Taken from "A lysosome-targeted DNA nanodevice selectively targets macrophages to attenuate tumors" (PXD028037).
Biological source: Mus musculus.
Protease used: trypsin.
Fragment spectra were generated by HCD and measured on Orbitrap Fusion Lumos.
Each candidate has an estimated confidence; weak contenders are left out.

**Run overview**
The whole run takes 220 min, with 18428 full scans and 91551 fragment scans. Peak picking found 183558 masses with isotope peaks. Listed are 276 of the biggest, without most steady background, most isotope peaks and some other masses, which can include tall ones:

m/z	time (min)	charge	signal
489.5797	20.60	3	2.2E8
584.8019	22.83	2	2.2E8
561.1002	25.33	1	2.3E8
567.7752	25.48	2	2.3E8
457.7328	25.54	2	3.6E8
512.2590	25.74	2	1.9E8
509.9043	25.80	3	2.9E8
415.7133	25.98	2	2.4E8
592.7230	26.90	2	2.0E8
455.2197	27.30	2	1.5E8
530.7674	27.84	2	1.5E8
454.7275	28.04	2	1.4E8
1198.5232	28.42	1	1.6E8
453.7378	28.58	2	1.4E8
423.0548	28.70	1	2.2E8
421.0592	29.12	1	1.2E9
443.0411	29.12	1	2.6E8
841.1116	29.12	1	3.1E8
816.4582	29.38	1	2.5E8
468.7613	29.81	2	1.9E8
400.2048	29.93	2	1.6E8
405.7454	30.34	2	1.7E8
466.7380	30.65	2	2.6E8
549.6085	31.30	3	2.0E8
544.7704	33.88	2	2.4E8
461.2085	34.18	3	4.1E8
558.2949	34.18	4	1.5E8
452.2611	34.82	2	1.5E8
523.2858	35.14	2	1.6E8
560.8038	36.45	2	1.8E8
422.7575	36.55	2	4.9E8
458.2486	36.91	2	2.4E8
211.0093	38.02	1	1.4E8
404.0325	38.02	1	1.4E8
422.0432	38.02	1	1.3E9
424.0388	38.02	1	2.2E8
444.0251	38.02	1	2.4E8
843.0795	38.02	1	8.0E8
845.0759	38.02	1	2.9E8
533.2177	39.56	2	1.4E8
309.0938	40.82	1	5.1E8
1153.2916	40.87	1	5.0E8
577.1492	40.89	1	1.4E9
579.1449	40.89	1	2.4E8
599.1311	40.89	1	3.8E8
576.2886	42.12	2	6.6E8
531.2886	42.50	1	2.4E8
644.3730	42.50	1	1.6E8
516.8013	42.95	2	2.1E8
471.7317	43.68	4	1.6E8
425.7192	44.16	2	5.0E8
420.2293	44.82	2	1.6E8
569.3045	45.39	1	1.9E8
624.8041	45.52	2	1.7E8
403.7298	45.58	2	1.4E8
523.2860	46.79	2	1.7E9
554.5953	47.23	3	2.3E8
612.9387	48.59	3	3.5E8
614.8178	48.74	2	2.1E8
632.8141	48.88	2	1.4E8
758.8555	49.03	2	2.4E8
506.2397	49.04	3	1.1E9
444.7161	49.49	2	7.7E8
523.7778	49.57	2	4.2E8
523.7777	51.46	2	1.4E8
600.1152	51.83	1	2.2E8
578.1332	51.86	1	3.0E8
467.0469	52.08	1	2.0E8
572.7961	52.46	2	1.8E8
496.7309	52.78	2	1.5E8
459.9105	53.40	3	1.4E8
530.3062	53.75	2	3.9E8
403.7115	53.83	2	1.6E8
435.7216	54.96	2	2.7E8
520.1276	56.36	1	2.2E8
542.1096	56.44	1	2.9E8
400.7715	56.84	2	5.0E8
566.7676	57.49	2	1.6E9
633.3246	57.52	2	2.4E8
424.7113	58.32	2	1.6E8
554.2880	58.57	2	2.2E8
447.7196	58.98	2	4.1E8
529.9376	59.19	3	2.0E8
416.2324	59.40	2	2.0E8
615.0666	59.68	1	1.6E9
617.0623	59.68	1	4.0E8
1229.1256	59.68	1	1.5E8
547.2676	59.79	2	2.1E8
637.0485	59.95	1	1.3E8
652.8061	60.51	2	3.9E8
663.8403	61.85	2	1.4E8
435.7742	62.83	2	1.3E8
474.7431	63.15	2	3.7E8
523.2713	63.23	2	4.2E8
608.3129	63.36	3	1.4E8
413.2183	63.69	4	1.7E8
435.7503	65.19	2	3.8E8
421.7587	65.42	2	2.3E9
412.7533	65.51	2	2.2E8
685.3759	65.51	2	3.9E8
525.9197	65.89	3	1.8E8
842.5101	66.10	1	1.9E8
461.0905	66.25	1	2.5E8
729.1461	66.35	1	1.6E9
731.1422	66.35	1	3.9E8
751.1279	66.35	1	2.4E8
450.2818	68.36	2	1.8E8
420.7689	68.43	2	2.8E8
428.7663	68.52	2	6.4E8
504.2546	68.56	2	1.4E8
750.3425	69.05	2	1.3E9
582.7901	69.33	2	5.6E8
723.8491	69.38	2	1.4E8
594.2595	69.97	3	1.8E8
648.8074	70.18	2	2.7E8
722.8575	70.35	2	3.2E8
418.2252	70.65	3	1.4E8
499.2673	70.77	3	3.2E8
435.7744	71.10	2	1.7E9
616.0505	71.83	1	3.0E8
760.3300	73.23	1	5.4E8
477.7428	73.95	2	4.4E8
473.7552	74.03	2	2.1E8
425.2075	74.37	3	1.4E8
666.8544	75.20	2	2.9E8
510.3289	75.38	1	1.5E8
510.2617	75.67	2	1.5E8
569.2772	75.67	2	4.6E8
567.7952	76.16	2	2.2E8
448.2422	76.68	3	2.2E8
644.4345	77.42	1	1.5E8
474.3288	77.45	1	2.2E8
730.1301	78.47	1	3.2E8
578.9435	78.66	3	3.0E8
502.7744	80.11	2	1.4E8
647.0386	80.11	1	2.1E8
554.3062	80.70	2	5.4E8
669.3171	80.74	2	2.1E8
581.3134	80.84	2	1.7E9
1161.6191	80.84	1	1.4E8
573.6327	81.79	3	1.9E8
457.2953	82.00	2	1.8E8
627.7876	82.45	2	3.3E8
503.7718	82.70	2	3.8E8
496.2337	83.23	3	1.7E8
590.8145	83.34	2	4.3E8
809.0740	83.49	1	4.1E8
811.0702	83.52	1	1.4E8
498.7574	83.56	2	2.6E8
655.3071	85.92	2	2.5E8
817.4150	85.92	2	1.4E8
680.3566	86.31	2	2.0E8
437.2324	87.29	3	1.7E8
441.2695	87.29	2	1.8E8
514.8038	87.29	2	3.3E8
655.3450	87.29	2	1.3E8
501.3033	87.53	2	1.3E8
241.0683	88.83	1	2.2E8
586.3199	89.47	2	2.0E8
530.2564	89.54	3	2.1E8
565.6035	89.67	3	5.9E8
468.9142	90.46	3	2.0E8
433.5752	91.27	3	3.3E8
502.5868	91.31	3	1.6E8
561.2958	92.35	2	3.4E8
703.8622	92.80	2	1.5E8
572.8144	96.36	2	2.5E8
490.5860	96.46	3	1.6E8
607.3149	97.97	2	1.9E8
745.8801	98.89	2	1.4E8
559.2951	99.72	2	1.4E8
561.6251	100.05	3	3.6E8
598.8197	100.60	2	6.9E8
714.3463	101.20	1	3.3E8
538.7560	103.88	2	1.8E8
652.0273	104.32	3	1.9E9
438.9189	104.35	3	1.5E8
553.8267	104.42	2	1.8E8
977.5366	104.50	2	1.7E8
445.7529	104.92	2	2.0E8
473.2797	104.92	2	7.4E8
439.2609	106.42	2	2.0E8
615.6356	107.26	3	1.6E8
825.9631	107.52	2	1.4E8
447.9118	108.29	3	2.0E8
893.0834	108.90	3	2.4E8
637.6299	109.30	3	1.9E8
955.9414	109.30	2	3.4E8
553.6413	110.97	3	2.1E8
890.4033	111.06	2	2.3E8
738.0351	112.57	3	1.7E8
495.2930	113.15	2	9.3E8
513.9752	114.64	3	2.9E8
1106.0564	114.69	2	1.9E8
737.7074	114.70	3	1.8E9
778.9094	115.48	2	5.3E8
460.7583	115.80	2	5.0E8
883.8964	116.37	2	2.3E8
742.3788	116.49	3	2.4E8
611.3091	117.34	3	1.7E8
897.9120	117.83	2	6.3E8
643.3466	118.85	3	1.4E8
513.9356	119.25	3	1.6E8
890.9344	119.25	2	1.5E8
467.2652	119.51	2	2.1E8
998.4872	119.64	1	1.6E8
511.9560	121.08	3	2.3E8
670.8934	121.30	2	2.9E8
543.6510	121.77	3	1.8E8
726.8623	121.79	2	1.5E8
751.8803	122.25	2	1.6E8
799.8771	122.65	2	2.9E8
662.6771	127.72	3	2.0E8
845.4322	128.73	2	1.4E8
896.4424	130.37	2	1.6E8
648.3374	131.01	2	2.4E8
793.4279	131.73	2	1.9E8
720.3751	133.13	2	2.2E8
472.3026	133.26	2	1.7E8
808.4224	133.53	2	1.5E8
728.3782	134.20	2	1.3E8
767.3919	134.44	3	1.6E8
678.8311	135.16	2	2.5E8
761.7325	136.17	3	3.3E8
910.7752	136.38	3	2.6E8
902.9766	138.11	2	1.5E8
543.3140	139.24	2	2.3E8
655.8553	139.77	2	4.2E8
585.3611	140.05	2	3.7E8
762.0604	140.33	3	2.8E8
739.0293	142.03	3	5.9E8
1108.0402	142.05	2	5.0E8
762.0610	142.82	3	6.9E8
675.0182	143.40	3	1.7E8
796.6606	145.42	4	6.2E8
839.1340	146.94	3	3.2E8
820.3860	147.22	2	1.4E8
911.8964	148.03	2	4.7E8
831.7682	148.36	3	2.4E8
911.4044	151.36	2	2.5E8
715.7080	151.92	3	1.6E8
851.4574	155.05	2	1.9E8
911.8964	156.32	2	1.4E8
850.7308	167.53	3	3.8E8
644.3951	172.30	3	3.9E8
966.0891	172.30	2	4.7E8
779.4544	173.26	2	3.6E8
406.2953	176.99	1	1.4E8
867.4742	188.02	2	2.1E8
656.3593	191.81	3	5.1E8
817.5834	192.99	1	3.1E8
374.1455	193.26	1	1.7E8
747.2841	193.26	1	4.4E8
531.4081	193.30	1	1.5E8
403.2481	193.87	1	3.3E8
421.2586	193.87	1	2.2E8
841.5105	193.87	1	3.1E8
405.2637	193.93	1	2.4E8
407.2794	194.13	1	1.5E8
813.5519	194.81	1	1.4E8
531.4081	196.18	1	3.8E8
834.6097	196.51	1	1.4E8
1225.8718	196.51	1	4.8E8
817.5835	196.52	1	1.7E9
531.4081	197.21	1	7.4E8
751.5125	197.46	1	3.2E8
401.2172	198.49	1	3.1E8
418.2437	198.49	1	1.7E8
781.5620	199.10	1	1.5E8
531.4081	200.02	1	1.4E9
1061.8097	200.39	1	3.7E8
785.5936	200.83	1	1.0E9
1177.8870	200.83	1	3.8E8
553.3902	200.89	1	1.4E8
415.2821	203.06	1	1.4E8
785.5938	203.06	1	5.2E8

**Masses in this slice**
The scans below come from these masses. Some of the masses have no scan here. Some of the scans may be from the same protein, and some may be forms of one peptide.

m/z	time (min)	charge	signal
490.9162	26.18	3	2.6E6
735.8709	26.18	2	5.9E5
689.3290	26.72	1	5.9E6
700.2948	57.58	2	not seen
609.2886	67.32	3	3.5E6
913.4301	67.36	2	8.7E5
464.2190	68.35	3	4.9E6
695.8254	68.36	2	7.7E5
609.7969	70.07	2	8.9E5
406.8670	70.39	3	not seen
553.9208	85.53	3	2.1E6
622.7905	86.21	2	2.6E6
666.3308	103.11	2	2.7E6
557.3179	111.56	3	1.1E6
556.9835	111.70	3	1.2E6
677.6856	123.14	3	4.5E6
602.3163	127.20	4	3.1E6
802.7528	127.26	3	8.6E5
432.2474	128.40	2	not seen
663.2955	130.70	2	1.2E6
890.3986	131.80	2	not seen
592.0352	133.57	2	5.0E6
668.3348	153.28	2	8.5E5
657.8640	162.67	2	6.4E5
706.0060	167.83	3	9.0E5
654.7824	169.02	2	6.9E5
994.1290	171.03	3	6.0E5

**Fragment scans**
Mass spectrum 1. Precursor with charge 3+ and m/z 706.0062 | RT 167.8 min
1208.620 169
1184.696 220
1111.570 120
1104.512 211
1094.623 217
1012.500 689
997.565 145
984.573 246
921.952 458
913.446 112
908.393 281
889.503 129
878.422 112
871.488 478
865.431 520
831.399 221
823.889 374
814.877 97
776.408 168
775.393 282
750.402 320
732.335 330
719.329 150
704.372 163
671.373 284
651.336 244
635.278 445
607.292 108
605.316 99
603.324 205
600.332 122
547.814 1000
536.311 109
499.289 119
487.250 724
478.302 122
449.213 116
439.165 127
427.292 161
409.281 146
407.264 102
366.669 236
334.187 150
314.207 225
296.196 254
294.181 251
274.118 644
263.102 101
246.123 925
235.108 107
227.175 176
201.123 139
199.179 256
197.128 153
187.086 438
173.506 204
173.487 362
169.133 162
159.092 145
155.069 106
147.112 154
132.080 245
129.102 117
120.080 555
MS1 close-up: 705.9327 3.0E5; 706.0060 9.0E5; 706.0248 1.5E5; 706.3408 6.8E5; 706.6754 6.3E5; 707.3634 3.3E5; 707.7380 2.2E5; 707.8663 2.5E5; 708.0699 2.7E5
Sequences that fit: {"SWPVHN(deam)GEPVFDVDEIFK": 0.95}
Interpreted peaks: 120.080 = immonium F | 129.102 = y1-H2O | 147.112 = y1 | 159.092 = immonium W | 246.123 = a2 | 274.118 = b2 | 294.181 = y2 | 334.187 = internal PVH | 407.264 = y3 | 449.213 = internal PVHN(deam) | 536.311 = y4 | 607.292 = b5 | 635.278 = internal PVHN(deam)GE | 651.336 = y5 | 750.402 = y6 | 814.877 = y14-H2O++ | 823.889 = y14++ | 865.431 = y7 | 908.393 = b8 | 913.446 = y16-NH3++ | 921.952 = y16++ | 1012.500 = y8 | 1104.512 = b10 | 1111.570 = y9 | 1208.620 = y10

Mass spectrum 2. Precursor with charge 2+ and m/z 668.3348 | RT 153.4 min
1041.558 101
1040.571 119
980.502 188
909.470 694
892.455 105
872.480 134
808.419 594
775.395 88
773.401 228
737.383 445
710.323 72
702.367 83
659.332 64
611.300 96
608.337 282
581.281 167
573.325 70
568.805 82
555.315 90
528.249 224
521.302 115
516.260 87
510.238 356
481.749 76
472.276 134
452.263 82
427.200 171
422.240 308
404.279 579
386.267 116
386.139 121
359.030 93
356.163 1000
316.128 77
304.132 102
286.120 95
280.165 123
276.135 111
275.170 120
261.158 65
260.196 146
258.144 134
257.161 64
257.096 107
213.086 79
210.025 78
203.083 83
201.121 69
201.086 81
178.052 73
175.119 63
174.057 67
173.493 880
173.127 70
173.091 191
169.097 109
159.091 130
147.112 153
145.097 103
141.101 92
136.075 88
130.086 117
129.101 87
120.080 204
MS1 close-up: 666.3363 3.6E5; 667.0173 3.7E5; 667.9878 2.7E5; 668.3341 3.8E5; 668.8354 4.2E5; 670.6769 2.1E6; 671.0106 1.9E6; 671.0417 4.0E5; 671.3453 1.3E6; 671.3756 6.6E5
Sequences that fit: {"(pyro)-QLMATAESVFQK": 0.99}
Interpreted peaks: 120.080 = immonium F | 129.101 = y1-H2O | 130.086 = y1-NH3 | 145.097 = internal AT-CO | 147.112 = y1 | 173.091 = internal AT | 201.086 = internal AE | 203.083 = internal MA | 257.161 = y2-H2O | 258.144 = y2-NH3 | 275.170 = y2 | 276.135 = internal FQ | 286.120 = internal MAT-H2O | 304.132 = internal MAT | 356.163 = b3 | 422.240 = y3 | 427.200 = b4 | 481.749 = y9-H2O++ | 510.238 = b5-H2O | 521.302 = y4 | 528.249 = b5 | 581.281 = b6-H2O | 608.337 = y5 | 659.332 = parent-H2O++ | 710.323 = b7-H2O | 737.383 = y6 | 808.419 = y7 | 909.470 = y8 | 980.502 = y9

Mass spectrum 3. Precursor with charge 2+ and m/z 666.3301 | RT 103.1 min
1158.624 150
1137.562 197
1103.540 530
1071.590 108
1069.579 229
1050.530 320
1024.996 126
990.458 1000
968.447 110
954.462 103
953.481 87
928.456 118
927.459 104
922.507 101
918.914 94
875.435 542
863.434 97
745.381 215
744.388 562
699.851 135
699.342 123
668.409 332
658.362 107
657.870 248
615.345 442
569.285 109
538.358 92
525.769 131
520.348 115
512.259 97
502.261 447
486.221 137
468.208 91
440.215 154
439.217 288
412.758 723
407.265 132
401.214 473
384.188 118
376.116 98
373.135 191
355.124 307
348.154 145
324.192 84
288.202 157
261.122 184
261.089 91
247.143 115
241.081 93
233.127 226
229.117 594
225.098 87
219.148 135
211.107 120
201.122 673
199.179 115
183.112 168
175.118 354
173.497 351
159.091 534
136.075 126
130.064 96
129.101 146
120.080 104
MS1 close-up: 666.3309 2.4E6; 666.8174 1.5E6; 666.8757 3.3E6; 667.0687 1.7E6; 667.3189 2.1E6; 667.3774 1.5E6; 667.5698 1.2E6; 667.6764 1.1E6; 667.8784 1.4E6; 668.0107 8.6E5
Sequences that fit: {"EVIDMELTPER": 0.99}
Interpreted peaks: 175.118 = y1 | 201.122 = a2 | 211.107 = b2-H2O | 229.117 = b2 | 261.089 = internal ME | 324.192 = b3-H2O | 376.116 = internal DME | 384.188 = y3-NH3 | 401.214 = y3 | 439.217 = b4-H2O | 502.261 = y4 | 615.345 = y5 | 744.388 = y6 | 875.435 = y7 | 990.458 = y8 | 1103.540 = y9

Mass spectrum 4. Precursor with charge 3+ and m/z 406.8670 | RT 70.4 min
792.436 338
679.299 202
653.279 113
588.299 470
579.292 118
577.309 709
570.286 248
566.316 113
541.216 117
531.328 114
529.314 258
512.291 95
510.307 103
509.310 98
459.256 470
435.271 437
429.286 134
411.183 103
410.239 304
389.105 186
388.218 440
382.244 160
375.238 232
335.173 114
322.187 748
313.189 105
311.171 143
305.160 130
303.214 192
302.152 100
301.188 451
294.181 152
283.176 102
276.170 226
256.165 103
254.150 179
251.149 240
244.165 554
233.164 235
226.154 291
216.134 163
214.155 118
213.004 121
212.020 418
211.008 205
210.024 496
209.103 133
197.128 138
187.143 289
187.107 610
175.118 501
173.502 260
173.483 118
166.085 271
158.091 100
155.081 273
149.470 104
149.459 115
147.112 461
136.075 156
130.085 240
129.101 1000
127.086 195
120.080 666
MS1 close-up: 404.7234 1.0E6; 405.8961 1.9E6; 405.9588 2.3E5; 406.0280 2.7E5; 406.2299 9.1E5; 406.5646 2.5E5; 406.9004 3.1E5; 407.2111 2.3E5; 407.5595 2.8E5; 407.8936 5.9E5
Sequences that fit: {"LHC(cam)AGNMLFR": 0.99}
Interpreted peaks: 120.080 = immonium F | 158.091 = y1-NH3 | 175.118 = y1 | 251.149 = b2 | 305.160 = y2-NH3 | 322.187 = y2 | 411.183 = b3 | 435.271 = y3 | 566.316 = y4 | 653.279 = b6
Likely also present: FKVPGVEASGPK [z=3] - 147.112 = y1 | 244.165 = y2 | 276.170 = b2 | 301.188 = y3 | 375.238 = b3 | 388.218 = y4 | 459.256 = y5 | 529.314 = b5 | 588.299 = y6

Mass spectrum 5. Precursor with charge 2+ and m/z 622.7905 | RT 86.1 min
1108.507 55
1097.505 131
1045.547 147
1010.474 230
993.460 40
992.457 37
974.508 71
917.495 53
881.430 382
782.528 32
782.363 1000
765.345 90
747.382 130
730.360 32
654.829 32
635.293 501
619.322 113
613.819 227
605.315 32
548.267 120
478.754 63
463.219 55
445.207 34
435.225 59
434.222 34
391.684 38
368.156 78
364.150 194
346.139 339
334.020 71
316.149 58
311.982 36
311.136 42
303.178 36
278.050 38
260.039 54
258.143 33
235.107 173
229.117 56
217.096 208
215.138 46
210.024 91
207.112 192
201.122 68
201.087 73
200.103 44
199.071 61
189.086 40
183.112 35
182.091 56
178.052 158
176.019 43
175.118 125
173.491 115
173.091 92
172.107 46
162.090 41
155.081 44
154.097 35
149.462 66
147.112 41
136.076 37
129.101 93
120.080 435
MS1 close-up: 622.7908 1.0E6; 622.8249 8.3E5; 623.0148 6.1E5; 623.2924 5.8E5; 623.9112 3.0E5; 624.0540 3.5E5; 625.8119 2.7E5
Sequences that fit: {"FSEVFSNMQR": 0.99}
Interpreted peaks: 120.080 = immonium F | 175.118 = y1 | 201.122 = internal EV-CO | 207.112 = a2 | 217.096 = b2-H2O | 229.117 = internal EV | 235.107 = b2 | 303.178 = y2 | 316.149 = internal SEV | 346.139 = b3-H2O | 364.150 = b3 | 391.684 = y6++ | 434.222 = y3 | 435.225 = a4 | 445.207 = b4-H2O | 463.219 = b4 | 635.293 = y5 | 782.363 = y6 | 881.430 = y7 | 992.457 = y8-H2O | 993.460 = y8-H2O M+1 | 1010.474 = y8 | 1097.505 = y9
Likely also present: QAAGGLQAELMR [z=2] - 200.103 = b2 | 619.322 = y5 | 747.382 = y6 | 974.508 = y9 | 1045.547 = y10

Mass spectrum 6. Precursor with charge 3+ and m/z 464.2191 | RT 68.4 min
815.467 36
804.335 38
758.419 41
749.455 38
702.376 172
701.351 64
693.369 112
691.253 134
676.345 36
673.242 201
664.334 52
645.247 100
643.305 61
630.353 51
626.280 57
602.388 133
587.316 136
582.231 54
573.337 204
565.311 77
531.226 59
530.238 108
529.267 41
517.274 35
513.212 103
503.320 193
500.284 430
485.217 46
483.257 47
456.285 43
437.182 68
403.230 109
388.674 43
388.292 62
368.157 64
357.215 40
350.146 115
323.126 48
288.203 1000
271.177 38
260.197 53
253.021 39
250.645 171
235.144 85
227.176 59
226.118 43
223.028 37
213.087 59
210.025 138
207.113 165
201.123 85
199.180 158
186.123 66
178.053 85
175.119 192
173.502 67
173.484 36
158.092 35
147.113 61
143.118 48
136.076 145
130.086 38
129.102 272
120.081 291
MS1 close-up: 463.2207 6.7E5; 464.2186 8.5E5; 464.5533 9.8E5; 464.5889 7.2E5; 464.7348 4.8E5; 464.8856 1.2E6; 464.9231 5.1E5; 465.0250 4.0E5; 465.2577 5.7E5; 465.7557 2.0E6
Sequences that fit: {"ETHYC(cam)LSPDIR": 0.99}
Interpreted peaks: 136.076 = immonium Y | 158.092 = y1-NH3 | 175.119 = y1 | 201.123 = internal LS | 213.087 = b2-H2O | 250.645 = y4++ | 271.177 = y2-NH3 | 288.203 = y2 | 350.146 = b3-H2O | 368.157 = b3 | 403.230 = y3 | 437.182 = b7-H2O++ | 483.257 = y4-NH3 | 500.284 = y4 | 513.212 = b4-H2O | 587.316 = y5 | 673.242 = b5-H2O | 691.253 = b5 | 804.335 = b6
Likely also present: GKEVDNFVDKLK [z=3] - 147.113 = y1 | 186.123 = b2 | 260.197 = y2 | 388.292 = y3 | 503.320 = y4 | 602.388 = y5 | 643.305 = b6 | 749.455 = y6

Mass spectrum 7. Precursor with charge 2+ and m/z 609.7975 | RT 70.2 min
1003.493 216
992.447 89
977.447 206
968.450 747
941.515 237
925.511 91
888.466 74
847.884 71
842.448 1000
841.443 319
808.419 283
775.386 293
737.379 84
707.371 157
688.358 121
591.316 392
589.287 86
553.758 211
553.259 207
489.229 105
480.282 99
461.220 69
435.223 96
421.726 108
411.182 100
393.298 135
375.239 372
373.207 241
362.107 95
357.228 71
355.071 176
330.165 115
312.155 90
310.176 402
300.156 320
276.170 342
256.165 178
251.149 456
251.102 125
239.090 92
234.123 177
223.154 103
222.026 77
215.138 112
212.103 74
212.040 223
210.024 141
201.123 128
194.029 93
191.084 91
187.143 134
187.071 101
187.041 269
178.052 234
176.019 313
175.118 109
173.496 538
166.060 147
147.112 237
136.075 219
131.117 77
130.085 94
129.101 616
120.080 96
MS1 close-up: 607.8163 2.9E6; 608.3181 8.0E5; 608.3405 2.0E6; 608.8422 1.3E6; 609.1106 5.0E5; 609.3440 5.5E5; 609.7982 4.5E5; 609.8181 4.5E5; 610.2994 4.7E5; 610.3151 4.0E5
The same neutral mass as scan 4, at another charge and at about the same time. Recurring here: that scan's b2, b3 and y1.
Sequences that fit: {"LHC(cam)AGNMLFR": 0.99}
Interpreted peaks: 120.080 = immonium F | 175.118 = y1 | 223.154 = a2 | 251.149 = b2 | 411.182 = b3 | 553.259 = y9++ | 553.758 = y9++ M+1 | 737.379 = y6 | 808.419 = y7 | 968.450 = y8

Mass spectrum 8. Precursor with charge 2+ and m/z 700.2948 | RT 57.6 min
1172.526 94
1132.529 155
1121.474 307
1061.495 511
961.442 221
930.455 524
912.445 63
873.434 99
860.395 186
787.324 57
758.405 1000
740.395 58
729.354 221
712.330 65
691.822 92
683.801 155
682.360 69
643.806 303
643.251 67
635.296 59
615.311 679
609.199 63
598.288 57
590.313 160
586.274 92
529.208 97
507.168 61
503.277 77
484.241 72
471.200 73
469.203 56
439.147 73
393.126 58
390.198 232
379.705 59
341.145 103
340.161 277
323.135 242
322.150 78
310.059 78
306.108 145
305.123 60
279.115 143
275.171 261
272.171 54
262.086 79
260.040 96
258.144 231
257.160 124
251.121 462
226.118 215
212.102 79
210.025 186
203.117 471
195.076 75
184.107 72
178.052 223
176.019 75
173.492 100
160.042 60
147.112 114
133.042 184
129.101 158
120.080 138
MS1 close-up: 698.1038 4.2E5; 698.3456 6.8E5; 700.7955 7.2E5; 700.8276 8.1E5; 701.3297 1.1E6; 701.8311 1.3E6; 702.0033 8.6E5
Sequences that fit: {"FMC(cam)TMNPQDQK": 0.99}
Interpreted peaks: 120.080 = immonium F | 129.101 = y1-H2O | 133.042 = immonium C(cam) | 147.112 = y1 | 251.121 = a2 | 257.160 = y2-H2O | 258.144 = y2-NH3 | 275.171 = y2 | 279.115 = b2 | 340.161 = internal NPQ | 341.145 = internal PQD | 390.198 = y3 | 393.126 = internal MC(cam)T | 439.147 = b3 | 469.203 = internal PQDQ | 471.200 = internal MNPQ | 507.168 = internal C(cam)TMN | 598.288 = y5-NH3 | 615.311 = y5 | 712.330 = y6-NH3 | 729.354 = y6 | 860.395 = y7 | 961.442 = y8 | 1121.474 = y9

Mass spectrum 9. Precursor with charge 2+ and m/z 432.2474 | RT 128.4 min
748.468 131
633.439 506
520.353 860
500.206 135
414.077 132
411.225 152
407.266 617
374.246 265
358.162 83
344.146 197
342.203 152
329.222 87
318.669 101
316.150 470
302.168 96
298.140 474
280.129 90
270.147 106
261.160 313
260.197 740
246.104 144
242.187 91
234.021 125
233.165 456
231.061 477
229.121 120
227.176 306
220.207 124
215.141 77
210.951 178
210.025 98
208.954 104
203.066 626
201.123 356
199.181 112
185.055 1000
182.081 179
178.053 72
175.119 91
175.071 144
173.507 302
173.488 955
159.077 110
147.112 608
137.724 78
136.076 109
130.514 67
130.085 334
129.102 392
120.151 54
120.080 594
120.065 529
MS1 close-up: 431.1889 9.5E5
Sequences that fit: {"DDLLFLK": 0.99}
Interpreted peaks: 120.080 = immonium F | 129.102 = y1-H2O | 130.085 = y1-NH3 | 147.112 = y1 | 199.181 = internal LL-CO | 201.123 = internal DL-CO | 203.066 = a2 | 227.176 = internal LL | 229.121 = internal DL | 231.061 = b2 | 233.165 = internal LF-CO | 242.187 = y2-H2O | 260.197 = y2 | 261.160 = internal LF | 316.150 = a3 | 342.203 = internal DLL | 344.146 = b3 | 374.246 = internal LLF | 407.266 = y3 | 520.353 = y4 | 633.439 = y5 | 748.468 = y6

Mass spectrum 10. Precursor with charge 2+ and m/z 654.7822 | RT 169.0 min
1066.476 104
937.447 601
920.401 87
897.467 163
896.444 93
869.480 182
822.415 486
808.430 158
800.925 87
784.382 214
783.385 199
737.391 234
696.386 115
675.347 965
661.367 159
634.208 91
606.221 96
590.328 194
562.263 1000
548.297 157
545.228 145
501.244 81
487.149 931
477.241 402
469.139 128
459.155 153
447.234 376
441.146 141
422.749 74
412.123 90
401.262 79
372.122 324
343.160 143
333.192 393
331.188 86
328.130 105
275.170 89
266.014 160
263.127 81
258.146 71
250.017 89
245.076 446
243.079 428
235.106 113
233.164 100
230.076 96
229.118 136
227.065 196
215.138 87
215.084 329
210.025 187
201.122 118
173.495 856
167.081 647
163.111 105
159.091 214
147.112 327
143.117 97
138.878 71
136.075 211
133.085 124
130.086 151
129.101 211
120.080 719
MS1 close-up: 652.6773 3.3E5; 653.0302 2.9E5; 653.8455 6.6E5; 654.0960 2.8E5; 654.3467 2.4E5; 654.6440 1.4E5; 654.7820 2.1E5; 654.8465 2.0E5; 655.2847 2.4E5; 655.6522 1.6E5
Sequences that fit: {"(pyro)-QMEDFLDNWK": 0.99}
Interpreted peaks: 120.080 = immonium F | 129.101 = y1-H2O | 130.086 = y1-NH3 | 147.112 = y1 | 159.091 = immonium W | 201.122 = internal LD-CO | 215.084 = a2 | 227.065 = internal ED-H2O | 229.118 = internal LD | 230.076 = internal DN | 243.079 = b2 | 245.076 = internal ED | 333.192 = y2 | 343.160 = internal LDN | 372.122 = b3 | 447.234 = y3 | 459.155 = a4 | 469.139 = b4-H2O | 487.149 = b4 | 545.228 = y4-NH3 | 562.263 = y4 | 606.221 = a5 | 634.208 = b5 | 675.347 = y5 | 822.415 = y6 | 920.401 = y7-NH3 | 937.447 = y7 | 1066.476 = y8
Likely also present: FAGGDYTTTIEAFISASGR [z=3] - 477.241 = y5 | 590.328 = y6 | 737.391 = y7 | 808.430 = y8

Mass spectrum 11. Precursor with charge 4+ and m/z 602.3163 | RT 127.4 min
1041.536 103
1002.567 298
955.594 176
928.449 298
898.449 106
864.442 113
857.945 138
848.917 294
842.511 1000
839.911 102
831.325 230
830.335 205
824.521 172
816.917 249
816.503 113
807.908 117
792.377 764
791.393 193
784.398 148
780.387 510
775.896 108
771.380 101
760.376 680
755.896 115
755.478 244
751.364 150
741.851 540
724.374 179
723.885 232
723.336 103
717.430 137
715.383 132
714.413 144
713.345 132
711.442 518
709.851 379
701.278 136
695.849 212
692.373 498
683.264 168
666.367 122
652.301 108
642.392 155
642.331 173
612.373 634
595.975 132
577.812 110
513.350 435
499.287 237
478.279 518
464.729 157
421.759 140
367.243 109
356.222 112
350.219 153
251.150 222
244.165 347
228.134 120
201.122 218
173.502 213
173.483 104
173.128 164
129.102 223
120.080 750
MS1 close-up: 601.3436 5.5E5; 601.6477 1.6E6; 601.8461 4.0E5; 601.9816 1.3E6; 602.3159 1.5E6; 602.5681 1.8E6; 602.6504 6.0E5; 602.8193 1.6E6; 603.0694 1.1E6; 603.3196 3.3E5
Sequences that fit: {"HLVQVDFGNIEIIHSQDLSNK": 0.99}
Interpreted peaks: 120.080 = immonium F | 129.102 = y1-H2O | 251.150 = b2 | 350.219 = b3 | 464.729 = y8++ | 478.279 = b4 | 577.812 = y10++ | 642.331 = y11++ | 692.373 = b6 | 755.896 = y13++ | 775.896 = y14-NH3++ | 784.398 = y14++ | 791.393 = y7 | 857.945 = y15++ | 928.449 = y8 | 1041.536 = y9
Likely also present: QDLDDNFISLEPLRK [z=3] - 513.350 = y4 | 642.392 = y5 | 701.278 = b6 | 755.478 = y6 | 842.511 = y7 | 955.594 = y8

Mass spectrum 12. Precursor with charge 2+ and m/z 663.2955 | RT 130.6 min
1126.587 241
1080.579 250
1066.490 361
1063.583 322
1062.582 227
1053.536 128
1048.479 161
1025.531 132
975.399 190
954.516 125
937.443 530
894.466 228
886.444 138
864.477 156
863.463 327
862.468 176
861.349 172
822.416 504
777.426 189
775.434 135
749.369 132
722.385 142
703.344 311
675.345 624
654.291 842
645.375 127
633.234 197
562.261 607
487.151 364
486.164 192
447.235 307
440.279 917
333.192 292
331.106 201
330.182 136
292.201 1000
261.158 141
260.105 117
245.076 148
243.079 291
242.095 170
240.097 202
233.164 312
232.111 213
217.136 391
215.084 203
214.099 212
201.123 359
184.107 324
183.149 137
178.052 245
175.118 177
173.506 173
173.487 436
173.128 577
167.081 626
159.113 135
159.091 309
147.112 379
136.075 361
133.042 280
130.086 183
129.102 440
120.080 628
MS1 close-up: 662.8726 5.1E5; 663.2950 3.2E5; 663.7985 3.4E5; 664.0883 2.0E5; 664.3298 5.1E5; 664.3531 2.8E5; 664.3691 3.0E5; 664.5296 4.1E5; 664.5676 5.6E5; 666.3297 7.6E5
Against scan 10, this peptide measures about 17.03 Da heavier. Recurring here: that scan's y1, y2, y3, y4, y5, y6, y7 and y8. Shifted by that mass: scan 10's b2 to 260.105.
Sequences that fit: {"QMEDFLDNWK": 0.99}
Interpreted peaks: 120.080 = immonium F | 129.102 = y1-H2O | 130.086 = y1-NH3 | 147.112 = y1 | 159.091 = immonium W | 232.111 = a2 | 242.095 = b2-H2O | 243.079 = b2-NH3 | 260.105 = b2 | 333.192 = y2 | 447.235 = y3 | 486.164 = b4-H2O | 487.151 = b4-NH3 | 562.261 = y4 | 633.234 = b5-H2O | 654.291 = parent-H2O++ | 675.345 = y5 | 822.416 = y6 | 861.349 = b7-H2O | 937.443 = y7 | 975.399 = b8-H2O | 1048.479 = y8-H2O | 1066.490 = y8

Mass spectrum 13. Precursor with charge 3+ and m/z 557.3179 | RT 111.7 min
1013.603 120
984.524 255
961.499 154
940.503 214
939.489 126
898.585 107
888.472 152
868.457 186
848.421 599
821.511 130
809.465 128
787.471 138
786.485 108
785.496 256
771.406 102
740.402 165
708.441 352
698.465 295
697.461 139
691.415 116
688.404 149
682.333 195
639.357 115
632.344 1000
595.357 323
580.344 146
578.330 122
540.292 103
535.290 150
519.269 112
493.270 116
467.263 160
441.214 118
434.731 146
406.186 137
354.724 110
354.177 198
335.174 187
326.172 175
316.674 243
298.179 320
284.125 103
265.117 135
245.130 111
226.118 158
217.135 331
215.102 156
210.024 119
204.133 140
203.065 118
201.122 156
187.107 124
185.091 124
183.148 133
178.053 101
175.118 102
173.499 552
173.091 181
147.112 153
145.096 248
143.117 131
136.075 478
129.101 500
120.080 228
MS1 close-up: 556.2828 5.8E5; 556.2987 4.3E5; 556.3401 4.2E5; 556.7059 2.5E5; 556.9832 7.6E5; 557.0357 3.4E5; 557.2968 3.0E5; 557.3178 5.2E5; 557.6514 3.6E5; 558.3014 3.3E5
Sequences that fit: {"KLPQQLLSEPSLMGK picked at isotope +1": 0.99}
Interpreted peaks: 129.101 = y1-H2O | 147.112 = y1 | 187.107 = y2-NH3 | 204.133 = y2 | 298.179 = b5++ | 316.674 = y6++ | 335.174 = y3 | 354.177 = internal PQQ | 354.724 = b6++ | 467.263 = internal LPQQ | 535.290 = y5 | 578.330 = b5-NH3 | 580.344 = internal PQQLL | 595.357 = b5 | 632.344 = y6 | 691.415 = b6-NH3 | 708.441 = b6 | 821.511 = b7 | 848.421 = y8 | 961.499 = y9

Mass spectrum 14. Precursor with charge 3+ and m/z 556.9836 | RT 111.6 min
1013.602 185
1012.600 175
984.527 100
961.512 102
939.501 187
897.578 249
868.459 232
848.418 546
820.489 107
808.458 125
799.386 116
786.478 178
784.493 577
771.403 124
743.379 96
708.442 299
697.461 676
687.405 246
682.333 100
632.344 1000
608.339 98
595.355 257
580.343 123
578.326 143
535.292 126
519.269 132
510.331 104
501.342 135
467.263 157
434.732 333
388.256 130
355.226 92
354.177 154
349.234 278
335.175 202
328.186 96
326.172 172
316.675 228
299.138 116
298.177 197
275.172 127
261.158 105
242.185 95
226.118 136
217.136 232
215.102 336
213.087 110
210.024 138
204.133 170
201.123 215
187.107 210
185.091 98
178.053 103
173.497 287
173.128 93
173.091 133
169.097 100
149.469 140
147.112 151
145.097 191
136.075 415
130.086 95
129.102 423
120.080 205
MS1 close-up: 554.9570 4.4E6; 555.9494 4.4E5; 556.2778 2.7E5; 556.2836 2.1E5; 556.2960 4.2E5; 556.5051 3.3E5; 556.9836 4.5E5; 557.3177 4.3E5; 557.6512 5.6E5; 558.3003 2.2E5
Sequences that fit: {"KLPQQLLSEPSLMGK": 0.99}
Interpreted peaks: 129.102 = y1-H2O | 130.086 = y1-NH3 | 147.112 = y1 | 187.107 = y2-NH3 | 204.133 = y2 | 242.185 = b2 | 298.177 = b5++ | 316.675 = y6++ | 335.175 = y3 | 354.177 = internal PQQ | 467.263 = internal LPQQ | 535.292 = y5 | 578.326 = b5-NH3 | 580.343 = internal PQQLL | 595.355 = b5 | 632.344 = y6 | 708.442 = b6 | 743.379 = y7-H2O | 848.418 = y8 | 961.512 = y9

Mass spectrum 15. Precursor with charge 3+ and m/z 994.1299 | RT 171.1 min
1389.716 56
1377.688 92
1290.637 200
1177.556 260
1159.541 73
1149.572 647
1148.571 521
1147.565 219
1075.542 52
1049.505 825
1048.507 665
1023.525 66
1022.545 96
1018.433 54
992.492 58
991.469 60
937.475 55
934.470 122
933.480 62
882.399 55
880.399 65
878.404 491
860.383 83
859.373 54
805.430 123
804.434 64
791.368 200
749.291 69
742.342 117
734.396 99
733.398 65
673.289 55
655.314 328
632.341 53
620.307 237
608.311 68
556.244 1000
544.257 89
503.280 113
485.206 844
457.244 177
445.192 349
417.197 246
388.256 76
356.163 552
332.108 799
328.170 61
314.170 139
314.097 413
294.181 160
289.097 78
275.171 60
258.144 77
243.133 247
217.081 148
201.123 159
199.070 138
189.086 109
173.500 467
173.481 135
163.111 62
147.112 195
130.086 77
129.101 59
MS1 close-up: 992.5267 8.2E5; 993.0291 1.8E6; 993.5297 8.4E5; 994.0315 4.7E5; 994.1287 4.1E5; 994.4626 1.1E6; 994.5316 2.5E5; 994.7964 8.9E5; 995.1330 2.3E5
Sequences that fit: {"C(pyrocam)VIEAVSSAC(cam)QSQTSVLEGLSC(cam)QDLQK": 0.70}
Interpreted peaks: 129.101 = y1-H2O | 130.086 = y1-NH3 | 147.112 = y1 | 189.086 = internal TS | 201.123 = internal LS | 243.133 = internal IE | 258.144 = y2-NH3 | 275.171 = y2 | 289.097 = internal C(cam)Q | 314.170 = internal IEA | 328.170 = a3 | 356.163 = b3 | 388.256 = y3 | 485.206 = b4 | 503.280 = y4 | 556.244 = b5 | 655.314 = b6 | 742.342 = b7 | 791.368 = y6 | 860.383 = y7-H2O | 878.404 = y7 | 882.399 = b9-H2O | 1048.507 = y9 | 1049.505 = y9 M+1 | 1159.541 = y10-H2O | 1177.556 = y10 | 1290.637 = y11 | 1389.716 = y12

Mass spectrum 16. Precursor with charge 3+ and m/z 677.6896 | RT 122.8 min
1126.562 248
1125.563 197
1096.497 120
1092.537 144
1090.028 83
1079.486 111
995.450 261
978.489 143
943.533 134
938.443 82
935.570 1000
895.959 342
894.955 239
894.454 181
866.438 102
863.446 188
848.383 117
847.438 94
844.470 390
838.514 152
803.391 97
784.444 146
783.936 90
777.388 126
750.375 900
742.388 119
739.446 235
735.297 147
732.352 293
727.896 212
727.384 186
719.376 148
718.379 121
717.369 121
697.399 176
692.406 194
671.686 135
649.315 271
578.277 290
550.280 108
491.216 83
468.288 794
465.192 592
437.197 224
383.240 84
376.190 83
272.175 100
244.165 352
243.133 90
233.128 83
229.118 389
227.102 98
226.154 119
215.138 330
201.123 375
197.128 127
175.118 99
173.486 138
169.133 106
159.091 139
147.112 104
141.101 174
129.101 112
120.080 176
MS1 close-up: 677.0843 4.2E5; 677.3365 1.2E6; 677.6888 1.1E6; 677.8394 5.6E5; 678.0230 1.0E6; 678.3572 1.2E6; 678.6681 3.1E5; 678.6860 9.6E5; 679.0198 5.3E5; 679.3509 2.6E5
Sequences that fit: {"C(pyrocam)LAHLATMGGTPVERPLPK": 0.70}
Interpreted peaks: 129.101 = y1-H2O | 147.112 = y1 | 169.133 = internal PV-CO | 197.128 = internal PV | 201.123 = internal VE-CO | 226.154 = y2-H2O | 229.118 = internal VE | 244.165 = y2 | 437.197 = a4 | 465.192 = b4 | 468.288 = y8++ | 550.280 = a5 | 578.277 = b5 | 649.315 = b6 | 671.686 = parent-H2O+++ | 692.406 = internal PVERPL | 718.379 = y14-H2O++ | 727.384 = y14++ | 732.352 = b7-H2O | 739.446 = y6 | 750.375 = b7 | 783.936 = y15++ | 784.444 = y15++ M+1 | 838.514 = y7 | 894.454 = b17++ | 894.955 = b17++ M+1 | 935.570 = y8 | 995.450 = b10 | 1096.497 = b11

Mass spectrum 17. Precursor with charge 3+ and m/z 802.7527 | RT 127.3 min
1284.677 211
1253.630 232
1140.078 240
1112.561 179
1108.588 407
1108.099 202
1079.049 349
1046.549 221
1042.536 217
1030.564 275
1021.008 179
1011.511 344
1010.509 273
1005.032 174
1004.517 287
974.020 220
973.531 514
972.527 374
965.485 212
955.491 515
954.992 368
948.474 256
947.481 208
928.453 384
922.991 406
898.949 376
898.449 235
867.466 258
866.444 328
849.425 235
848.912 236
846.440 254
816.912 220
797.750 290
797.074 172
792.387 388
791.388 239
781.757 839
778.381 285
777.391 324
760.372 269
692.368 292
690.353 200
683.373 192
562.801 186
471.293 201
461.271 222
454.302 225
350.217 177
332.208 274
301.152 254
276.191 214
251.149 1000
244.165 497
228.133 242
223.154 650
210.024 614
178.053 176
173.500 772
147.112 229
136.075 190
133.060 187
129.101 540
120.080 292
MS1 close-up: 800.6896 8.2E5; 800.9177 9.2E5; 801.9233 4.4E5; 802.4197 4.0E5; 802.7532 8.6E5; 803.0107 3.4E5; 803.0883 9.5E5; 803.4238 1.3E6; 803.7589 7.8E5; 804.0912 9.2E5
The same neutral mass as scan 11, at another charge and at about the same time. Shared peaks include that scan's b2, b3, b6, y7 and y8.
Sequences that fit: {"HLVQVDFGNIEIIHSQDLSNK": 0.90}
Interpreted peaks: 120.080 = immonium F | 129.101 = y1-H2O | 147.112 = y1 | 223.154 = a2 | 251.149 = b2 | 332.208 = b3-H2O | 350.217 = b3 | 461.271 = y4 | 683.373 = b12++ | 690.353 = y12-NH3++ | 692.368 = b6 | 791.388 = y7 | 797.074 = parent-NH3+++ | 849.425 = y15-NH3++ | 928.453 = y8 | 1010.509 = b9 | 1011.511 = b9 M+1

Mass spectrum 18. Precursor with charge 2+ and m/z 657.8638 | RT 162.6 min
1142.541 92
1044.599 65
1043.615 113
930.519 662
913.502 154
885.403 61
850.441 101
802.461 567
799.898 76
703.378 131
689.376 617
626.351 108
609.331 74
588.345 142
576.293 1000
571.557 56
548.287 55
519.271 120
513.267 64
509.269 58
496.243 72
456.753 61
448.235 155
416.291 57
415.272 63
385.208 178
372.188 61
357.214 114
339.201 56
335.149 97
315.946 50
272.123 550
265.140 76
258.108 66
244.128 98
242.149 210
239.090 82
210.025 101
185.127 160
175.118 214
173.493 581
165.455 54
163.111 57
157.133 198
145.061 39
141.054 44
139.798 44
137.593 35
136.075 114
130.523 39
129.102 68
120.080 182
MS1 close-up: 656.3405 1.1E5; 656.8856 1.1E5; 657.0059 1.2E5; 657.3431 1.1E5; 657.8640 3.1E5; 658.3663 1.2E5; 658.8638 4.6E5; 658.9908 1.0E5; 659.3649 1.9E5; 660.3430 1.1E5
Sequences that fit: {"GDVIQLLGALC(cam)R": 0.99}
Interpreted peaks: 145.061 = a2 | 157.133 = internal AL-CO | 175.118 = y1 | 185.127 = internal AL | 242.149 = internal IQ | 244.128 = a3 | 272.123 = b3 | 335.149 = y2 | 357.214 = a4 | 385.208 = b4 | 448.235 = y3 | 496.243 = b5-NH3 | 513.267 = b5 | 519.271 = y4 | 576.293 = y5 | 626.351 = b6 | 689.376 = y6 | 802.461 = y7 | 930.519 = y8

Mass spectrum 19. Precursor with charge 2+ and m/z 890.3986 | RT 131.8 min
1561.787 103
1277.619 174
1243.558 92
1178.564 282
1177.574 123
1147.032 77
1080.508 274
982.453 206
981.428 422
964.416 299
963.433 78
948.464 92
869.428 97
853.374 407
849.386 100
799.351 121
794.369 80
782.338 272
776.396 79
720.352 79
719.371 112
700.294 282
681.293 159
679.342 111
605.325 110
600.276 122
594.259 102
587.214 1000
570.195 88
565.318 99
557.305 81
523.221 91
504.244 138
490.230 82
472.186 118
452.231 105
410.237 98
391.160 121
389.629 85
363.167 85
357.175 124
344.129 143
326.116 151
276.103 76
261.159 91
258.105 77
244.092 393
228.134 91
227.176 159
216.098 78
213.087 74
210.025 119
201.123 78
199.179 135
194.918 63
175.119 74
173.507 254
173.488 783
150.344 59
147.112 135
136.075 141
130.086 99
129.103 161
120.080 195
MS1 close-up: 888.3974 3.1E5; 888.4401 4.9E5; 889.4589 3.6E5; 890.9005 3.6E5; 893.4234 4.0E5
Sequences that fit: {"C(pyrocam)TVQDLVQATSAC(cam)ESK": 0.70}
Interpreted peaks: 129.103 = y1-H2O | 130.086 = y1-NH3 | 147.112 = y1 | 201.123 = internal TV | 216.098 = internal QD-CO | 228.134 = internal VQ | 244.092 = internal QD | 326.116 = b3-H2O | 344.129 = b3 | 357.175 = internal QDL | 472.186 = b4 | 523.221 = y4 | 570.195 = b5-NH3 | 587.214 = b5 | 594.259 = y5 | 681.293 = y6 | 700.294 = b6 | 782.338 = y7 | 799.351 = b7 | 853.374 = y8 | 963.433 = y9-H2O | 964.416 = y9-NH3 | 981.428 = y9 | 1080.508 = y10

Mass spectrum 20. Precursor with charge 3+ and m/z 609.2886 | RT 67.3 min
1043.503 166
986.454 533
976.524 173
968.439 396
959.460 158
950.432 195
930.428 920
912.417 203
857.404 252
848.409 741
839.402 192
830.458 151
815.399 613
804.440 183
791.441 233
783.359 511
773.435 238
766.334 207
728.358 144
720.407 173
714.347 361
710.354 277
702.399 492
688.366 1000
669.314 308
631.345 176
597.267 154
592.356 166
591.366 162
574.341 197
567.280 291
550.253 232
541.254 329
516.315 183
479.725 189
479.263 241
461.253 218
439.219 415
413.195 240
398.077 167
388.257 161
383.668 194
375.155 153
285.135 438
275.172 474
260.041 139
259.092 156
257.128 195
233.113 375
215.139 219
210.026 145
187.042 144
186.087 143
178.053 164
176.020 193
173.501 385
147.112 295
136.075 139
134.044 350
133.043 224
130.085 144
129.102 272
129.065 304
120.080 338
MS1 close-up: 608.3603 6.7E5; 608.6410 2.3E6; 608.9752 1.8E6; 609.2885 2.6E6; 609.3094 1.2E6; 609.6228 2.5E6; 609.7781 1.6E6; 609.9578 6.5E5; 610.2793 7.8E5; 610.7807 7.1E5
Sequences that fit: {"FHQQQNLDTFQYEK": 0.99}
Interpreted peaks: 120.080 = immonium F | 129.102 = y1-H2O | 130.085 = y1-NH3 | 136.075 = immonium Y | 147.112 = y1 | 285.135 = b2 | 383.668 = b6-NH3++ | 413.195 = b3 | 439.219 = y3 | 541.254 = b4 | 550.253 = y4-NH3 | 567.280 = y4 | 669.314 = b5 | 714.347 = y5 | 766.334 = b6-NH3 | 783.359 = b6 | 815.399 = y6 | 912.417 = y7-H2O | 930.428 = y7 | 1043.503 = y8

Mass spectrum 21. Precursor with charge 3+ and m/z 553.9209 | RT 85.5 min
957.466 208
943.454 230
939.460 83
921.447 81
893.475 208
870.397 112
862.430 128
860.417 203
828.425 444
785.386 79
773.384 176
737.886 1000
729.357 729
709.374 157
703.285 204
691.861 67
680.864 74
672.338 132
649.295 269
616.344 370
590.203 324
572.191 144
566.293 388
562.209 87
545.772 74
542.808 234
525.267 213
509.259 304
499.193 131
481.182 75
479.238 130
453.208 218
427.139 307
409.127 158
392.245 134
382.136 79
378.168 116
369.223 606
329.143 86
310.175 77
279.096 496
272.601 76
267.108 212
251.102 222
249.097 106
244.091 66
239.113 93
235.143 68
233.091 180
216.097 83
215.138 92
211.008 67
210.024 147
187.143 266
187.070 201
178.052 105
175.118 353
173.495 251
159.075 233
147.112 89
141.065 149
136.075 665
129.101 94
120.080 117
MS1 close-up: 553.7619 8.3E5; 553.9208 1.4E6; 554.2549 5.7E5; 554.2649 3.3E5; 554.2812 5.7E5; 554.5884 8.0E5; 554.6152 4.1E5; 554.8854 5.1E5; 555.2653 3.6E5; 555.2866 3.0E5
Sequences that fit: {"EHC(cam)YIPSTFSQYK": 0.99}
Interpreted peaks: 120.080 = immonium F | 129.101 = y1-H2O | 136.075 = immonium Y | 147.112 = y1 | 239.113 = a2 | 249.097 = b2-H2O | 267.108 = b2 | 310.175 = y2 | 409.127 = b3-H2O | 427.139 = b3 | 479.238 = y8++ | 525.267 = y4 | 562.209 = a4 | 572.191 = b4-H2O | 590.203 = b4 | 672.338 = y5 | 703.285 = b5 | 773.384 = y6 | 860.417 = y7 | 939.460 = y8-H2O | 957.466 = y8

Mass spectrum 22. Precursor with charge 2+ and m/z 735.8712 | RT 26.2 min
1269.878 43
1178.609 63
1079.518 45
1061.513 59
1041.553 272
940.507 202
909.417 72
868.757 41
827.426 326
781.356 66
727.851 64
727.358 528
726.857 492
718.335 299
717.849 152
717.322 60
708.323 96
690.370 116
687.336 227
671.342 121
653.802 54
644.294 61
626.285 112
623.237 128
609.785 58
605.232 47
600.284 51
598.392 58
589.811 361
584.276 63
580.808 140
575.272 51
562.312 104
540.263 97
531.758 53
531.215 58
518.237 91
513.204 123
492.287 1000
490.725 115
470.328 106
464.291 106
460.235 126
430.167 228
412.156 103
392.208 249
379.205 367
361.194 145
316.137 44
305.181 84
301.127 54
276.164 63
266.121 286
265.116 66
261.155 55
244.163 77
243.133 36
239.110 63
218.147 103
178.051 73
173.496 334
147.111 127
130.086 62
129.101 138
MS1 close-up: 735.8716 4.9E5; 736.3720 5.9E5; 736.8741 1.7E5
Sequences that fit: {"EYHTLHQAVSSAK": 0.99}
Interpreted peaks: 129.101 = y1-H2O | 130.086 = y1-NH3 | 147.111 = y1 | 218.147 = y2 | 239.110 = internal HT | 265.116 = a2 | 266.121 = internal HQ | 301.127 = internal YH | 305.181 = y3 | 379.205 = internal LHQ | 392.208 = y4 | 412.156 = b3-H2O | 430.167 = b3 | 490.725 = b8++ | 513.204 = b4-H2O | 531.215 = b4 | 531.758 = b9-NH3++ | 540.263 = b9++ | 562.312 = y6 | 575.272 = b10-NH3++ | 580.808 = y11-H2O++ | 589.811 = y11++ | 626.285 = b5-H2O | 644.294 = b5 | 653.802 = b12-H2O++ | 671.342 = y12++ | 690.370 = y7 | 726.857 = parent-H2O++ | 727.358 = parent-NH3++ | 781.356 = b6 | 827.426 = y8 | 909.417 = b7 | 940.507 = y9 | 1041.553 = y10 | 1061.513 = b9-H2O | 1079.518 = b9 | 1178.609 = y11

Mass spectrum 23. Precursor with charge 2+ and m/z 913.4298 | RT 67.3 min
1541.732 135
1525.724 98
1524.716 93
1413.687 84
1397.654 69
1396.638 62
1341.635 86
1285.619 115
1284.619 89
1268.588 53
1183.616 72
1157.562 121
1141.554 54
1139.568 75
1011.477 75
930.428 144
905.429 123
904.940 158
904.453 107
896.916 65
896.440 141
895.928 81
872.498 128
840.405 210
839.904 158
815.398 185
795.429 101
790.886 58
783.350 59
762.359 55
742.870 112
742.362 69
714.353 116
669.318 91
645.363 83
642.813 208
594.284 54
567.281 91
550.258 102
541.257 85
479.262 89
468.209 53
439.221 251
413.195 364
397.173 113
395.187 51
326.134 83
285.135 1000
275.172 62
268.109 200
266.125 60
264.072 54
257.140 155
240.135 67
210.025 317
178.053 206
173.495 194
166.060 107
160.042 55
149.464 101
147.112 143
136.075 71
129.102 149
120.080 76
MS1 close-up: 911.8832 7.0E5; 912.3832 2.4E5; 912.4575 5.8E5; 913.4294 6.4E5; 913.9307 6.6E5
Same neutral mass as scan 20, at another charge and at about the same time. The peaks in common include scan 20's b5, b6, y1, y3, y4, y5, y6 and y7.
Sequences that fit: {"FHQQQNLDTFQYEK": 0.99}
Interpreted peaks: 120.080 = immonium F | 129.102 = y1-H2O | 136.075 = immonium Y | 147.112 = y1 | 257.140 = a2 | 266.125 = internal HQ | 285.135 = b2 | 395.187 = b3-H2O | 413.195 = b3 | 439.221 = y3 | 541.257 = b4 | 550.258 = y4-NH3 | 567.281 = y4 | 669.318 = b5 | 714.353 = y5 | 762.359 = y12-H2O++ | 783.350 = b6 | 815.398 = y6 | 839.904 = y13++ | 840.405 = y13++ M+1 | 896.440 = b7 | 904.940 = parent-NH3++ | 930.428 = y7 | 1011.477 = b8 | 1157.562 = y9 | 1268.588 = y10-NH3 | 1285.619 = y10 | 1396.638 = y11-NH3 | 1413.687 = y11 | 1524.716 = y12-NH3 | 1525.724 = y12-NH3 M+1 | 1541.732 = y12

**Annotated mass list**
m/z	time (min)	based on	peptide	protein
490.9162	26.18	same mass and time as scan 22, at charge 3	EYHTLHQAVSSAK	Rnf213
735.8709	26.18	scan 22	EYHTLHQAVSSAK	Rnf213
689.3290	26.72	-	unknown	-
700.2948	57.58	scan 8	FMC(cam)TMNPQDQK	Rnf213
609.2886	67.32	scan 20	FHQQQNLDTFQYEK	Rnf213
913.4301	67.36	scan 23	FHQQQNLDTFQYEK	Rnf213
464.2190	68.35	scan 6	ETHYC(cam)LSPDIR	Rnf213
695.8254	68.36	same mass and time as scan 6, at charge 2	ETHYC(cam)LSPDIR	Rnf213
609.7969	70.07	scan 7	LHC(cam)AGNMLFR	Rnf213
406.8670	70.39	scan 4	LHC(cam)AGNMLFR	Rnf213
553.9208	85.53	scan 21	EHC(cam)YIPSTFSQYK	Rnf213
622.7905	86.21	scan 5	FSEVFSNMQR	Rnf213
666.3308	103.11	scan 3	EVIDMELTPER	Rnf213
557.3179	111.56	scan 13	KLPQQLLSEPSLMGK picked at isotope +1	Rnf213
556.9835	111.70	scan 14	KLPQQLLSEPSLMGK	Rnf213
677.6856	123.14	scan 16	C(pyrocam)LAHLATMGGTPVERPLPK (uncertain)	Rnf213, if the peptide is right
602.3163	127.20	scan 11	HLVQVDFGNIEIIHSQDLSNK	Rnf213
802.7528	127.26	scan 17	HLVQVDFGNIEIIHSQDLSNK	Rnf213
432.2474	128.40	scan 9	DDLLFLK	Rnf213
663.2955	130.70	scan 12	QMEDFLDNWK	Rnf213
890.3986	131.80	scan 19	C(pyrocam)TVQDLVQATSAC(cam)ESK (uncertain)	Rnf213, if the peptide is right
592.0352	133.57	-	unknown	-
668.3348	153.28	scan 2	(pyro)-QLMATAESVFQK	Rnf213
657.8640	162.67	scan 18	GDVIQLLGALC(cam)R	Rnf213
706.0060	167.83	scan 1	SWPVHN(deam)GEPVFDVDEIFK	Rnf213
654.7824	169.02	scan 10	(pyro)-QMEDFLDNWK	Rnf213
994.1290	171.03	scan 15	C(pyrocam)VIEAVSSAC(cam)QSQTSVLEGLSC(cam)QDLQK (uncertain)	Rnf213, if the peptide is right

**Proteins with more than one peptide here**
- Scans 1, 2, 3, 4, 5, 6, 7, 8, 9, 10, 11, 12, 13, 14, 17, 18, 20, 21, 22 and 23: 15 peptides of E3 ubiquitin-protein ligase RNF213 (Rnf213, E9Q555). These scans cover residues 1009-1026, 1057-1068, 1122-1128, 1146-1166, 1184-1194, 1286-1296, 1308-1320, 1573-1582, 1590-1599, 1629-1650, 1725-1739, 1897-1909, 2098-2108 and 2135-2148 of its 5148 residues. Scans 15, 16 and 19 may belong here too.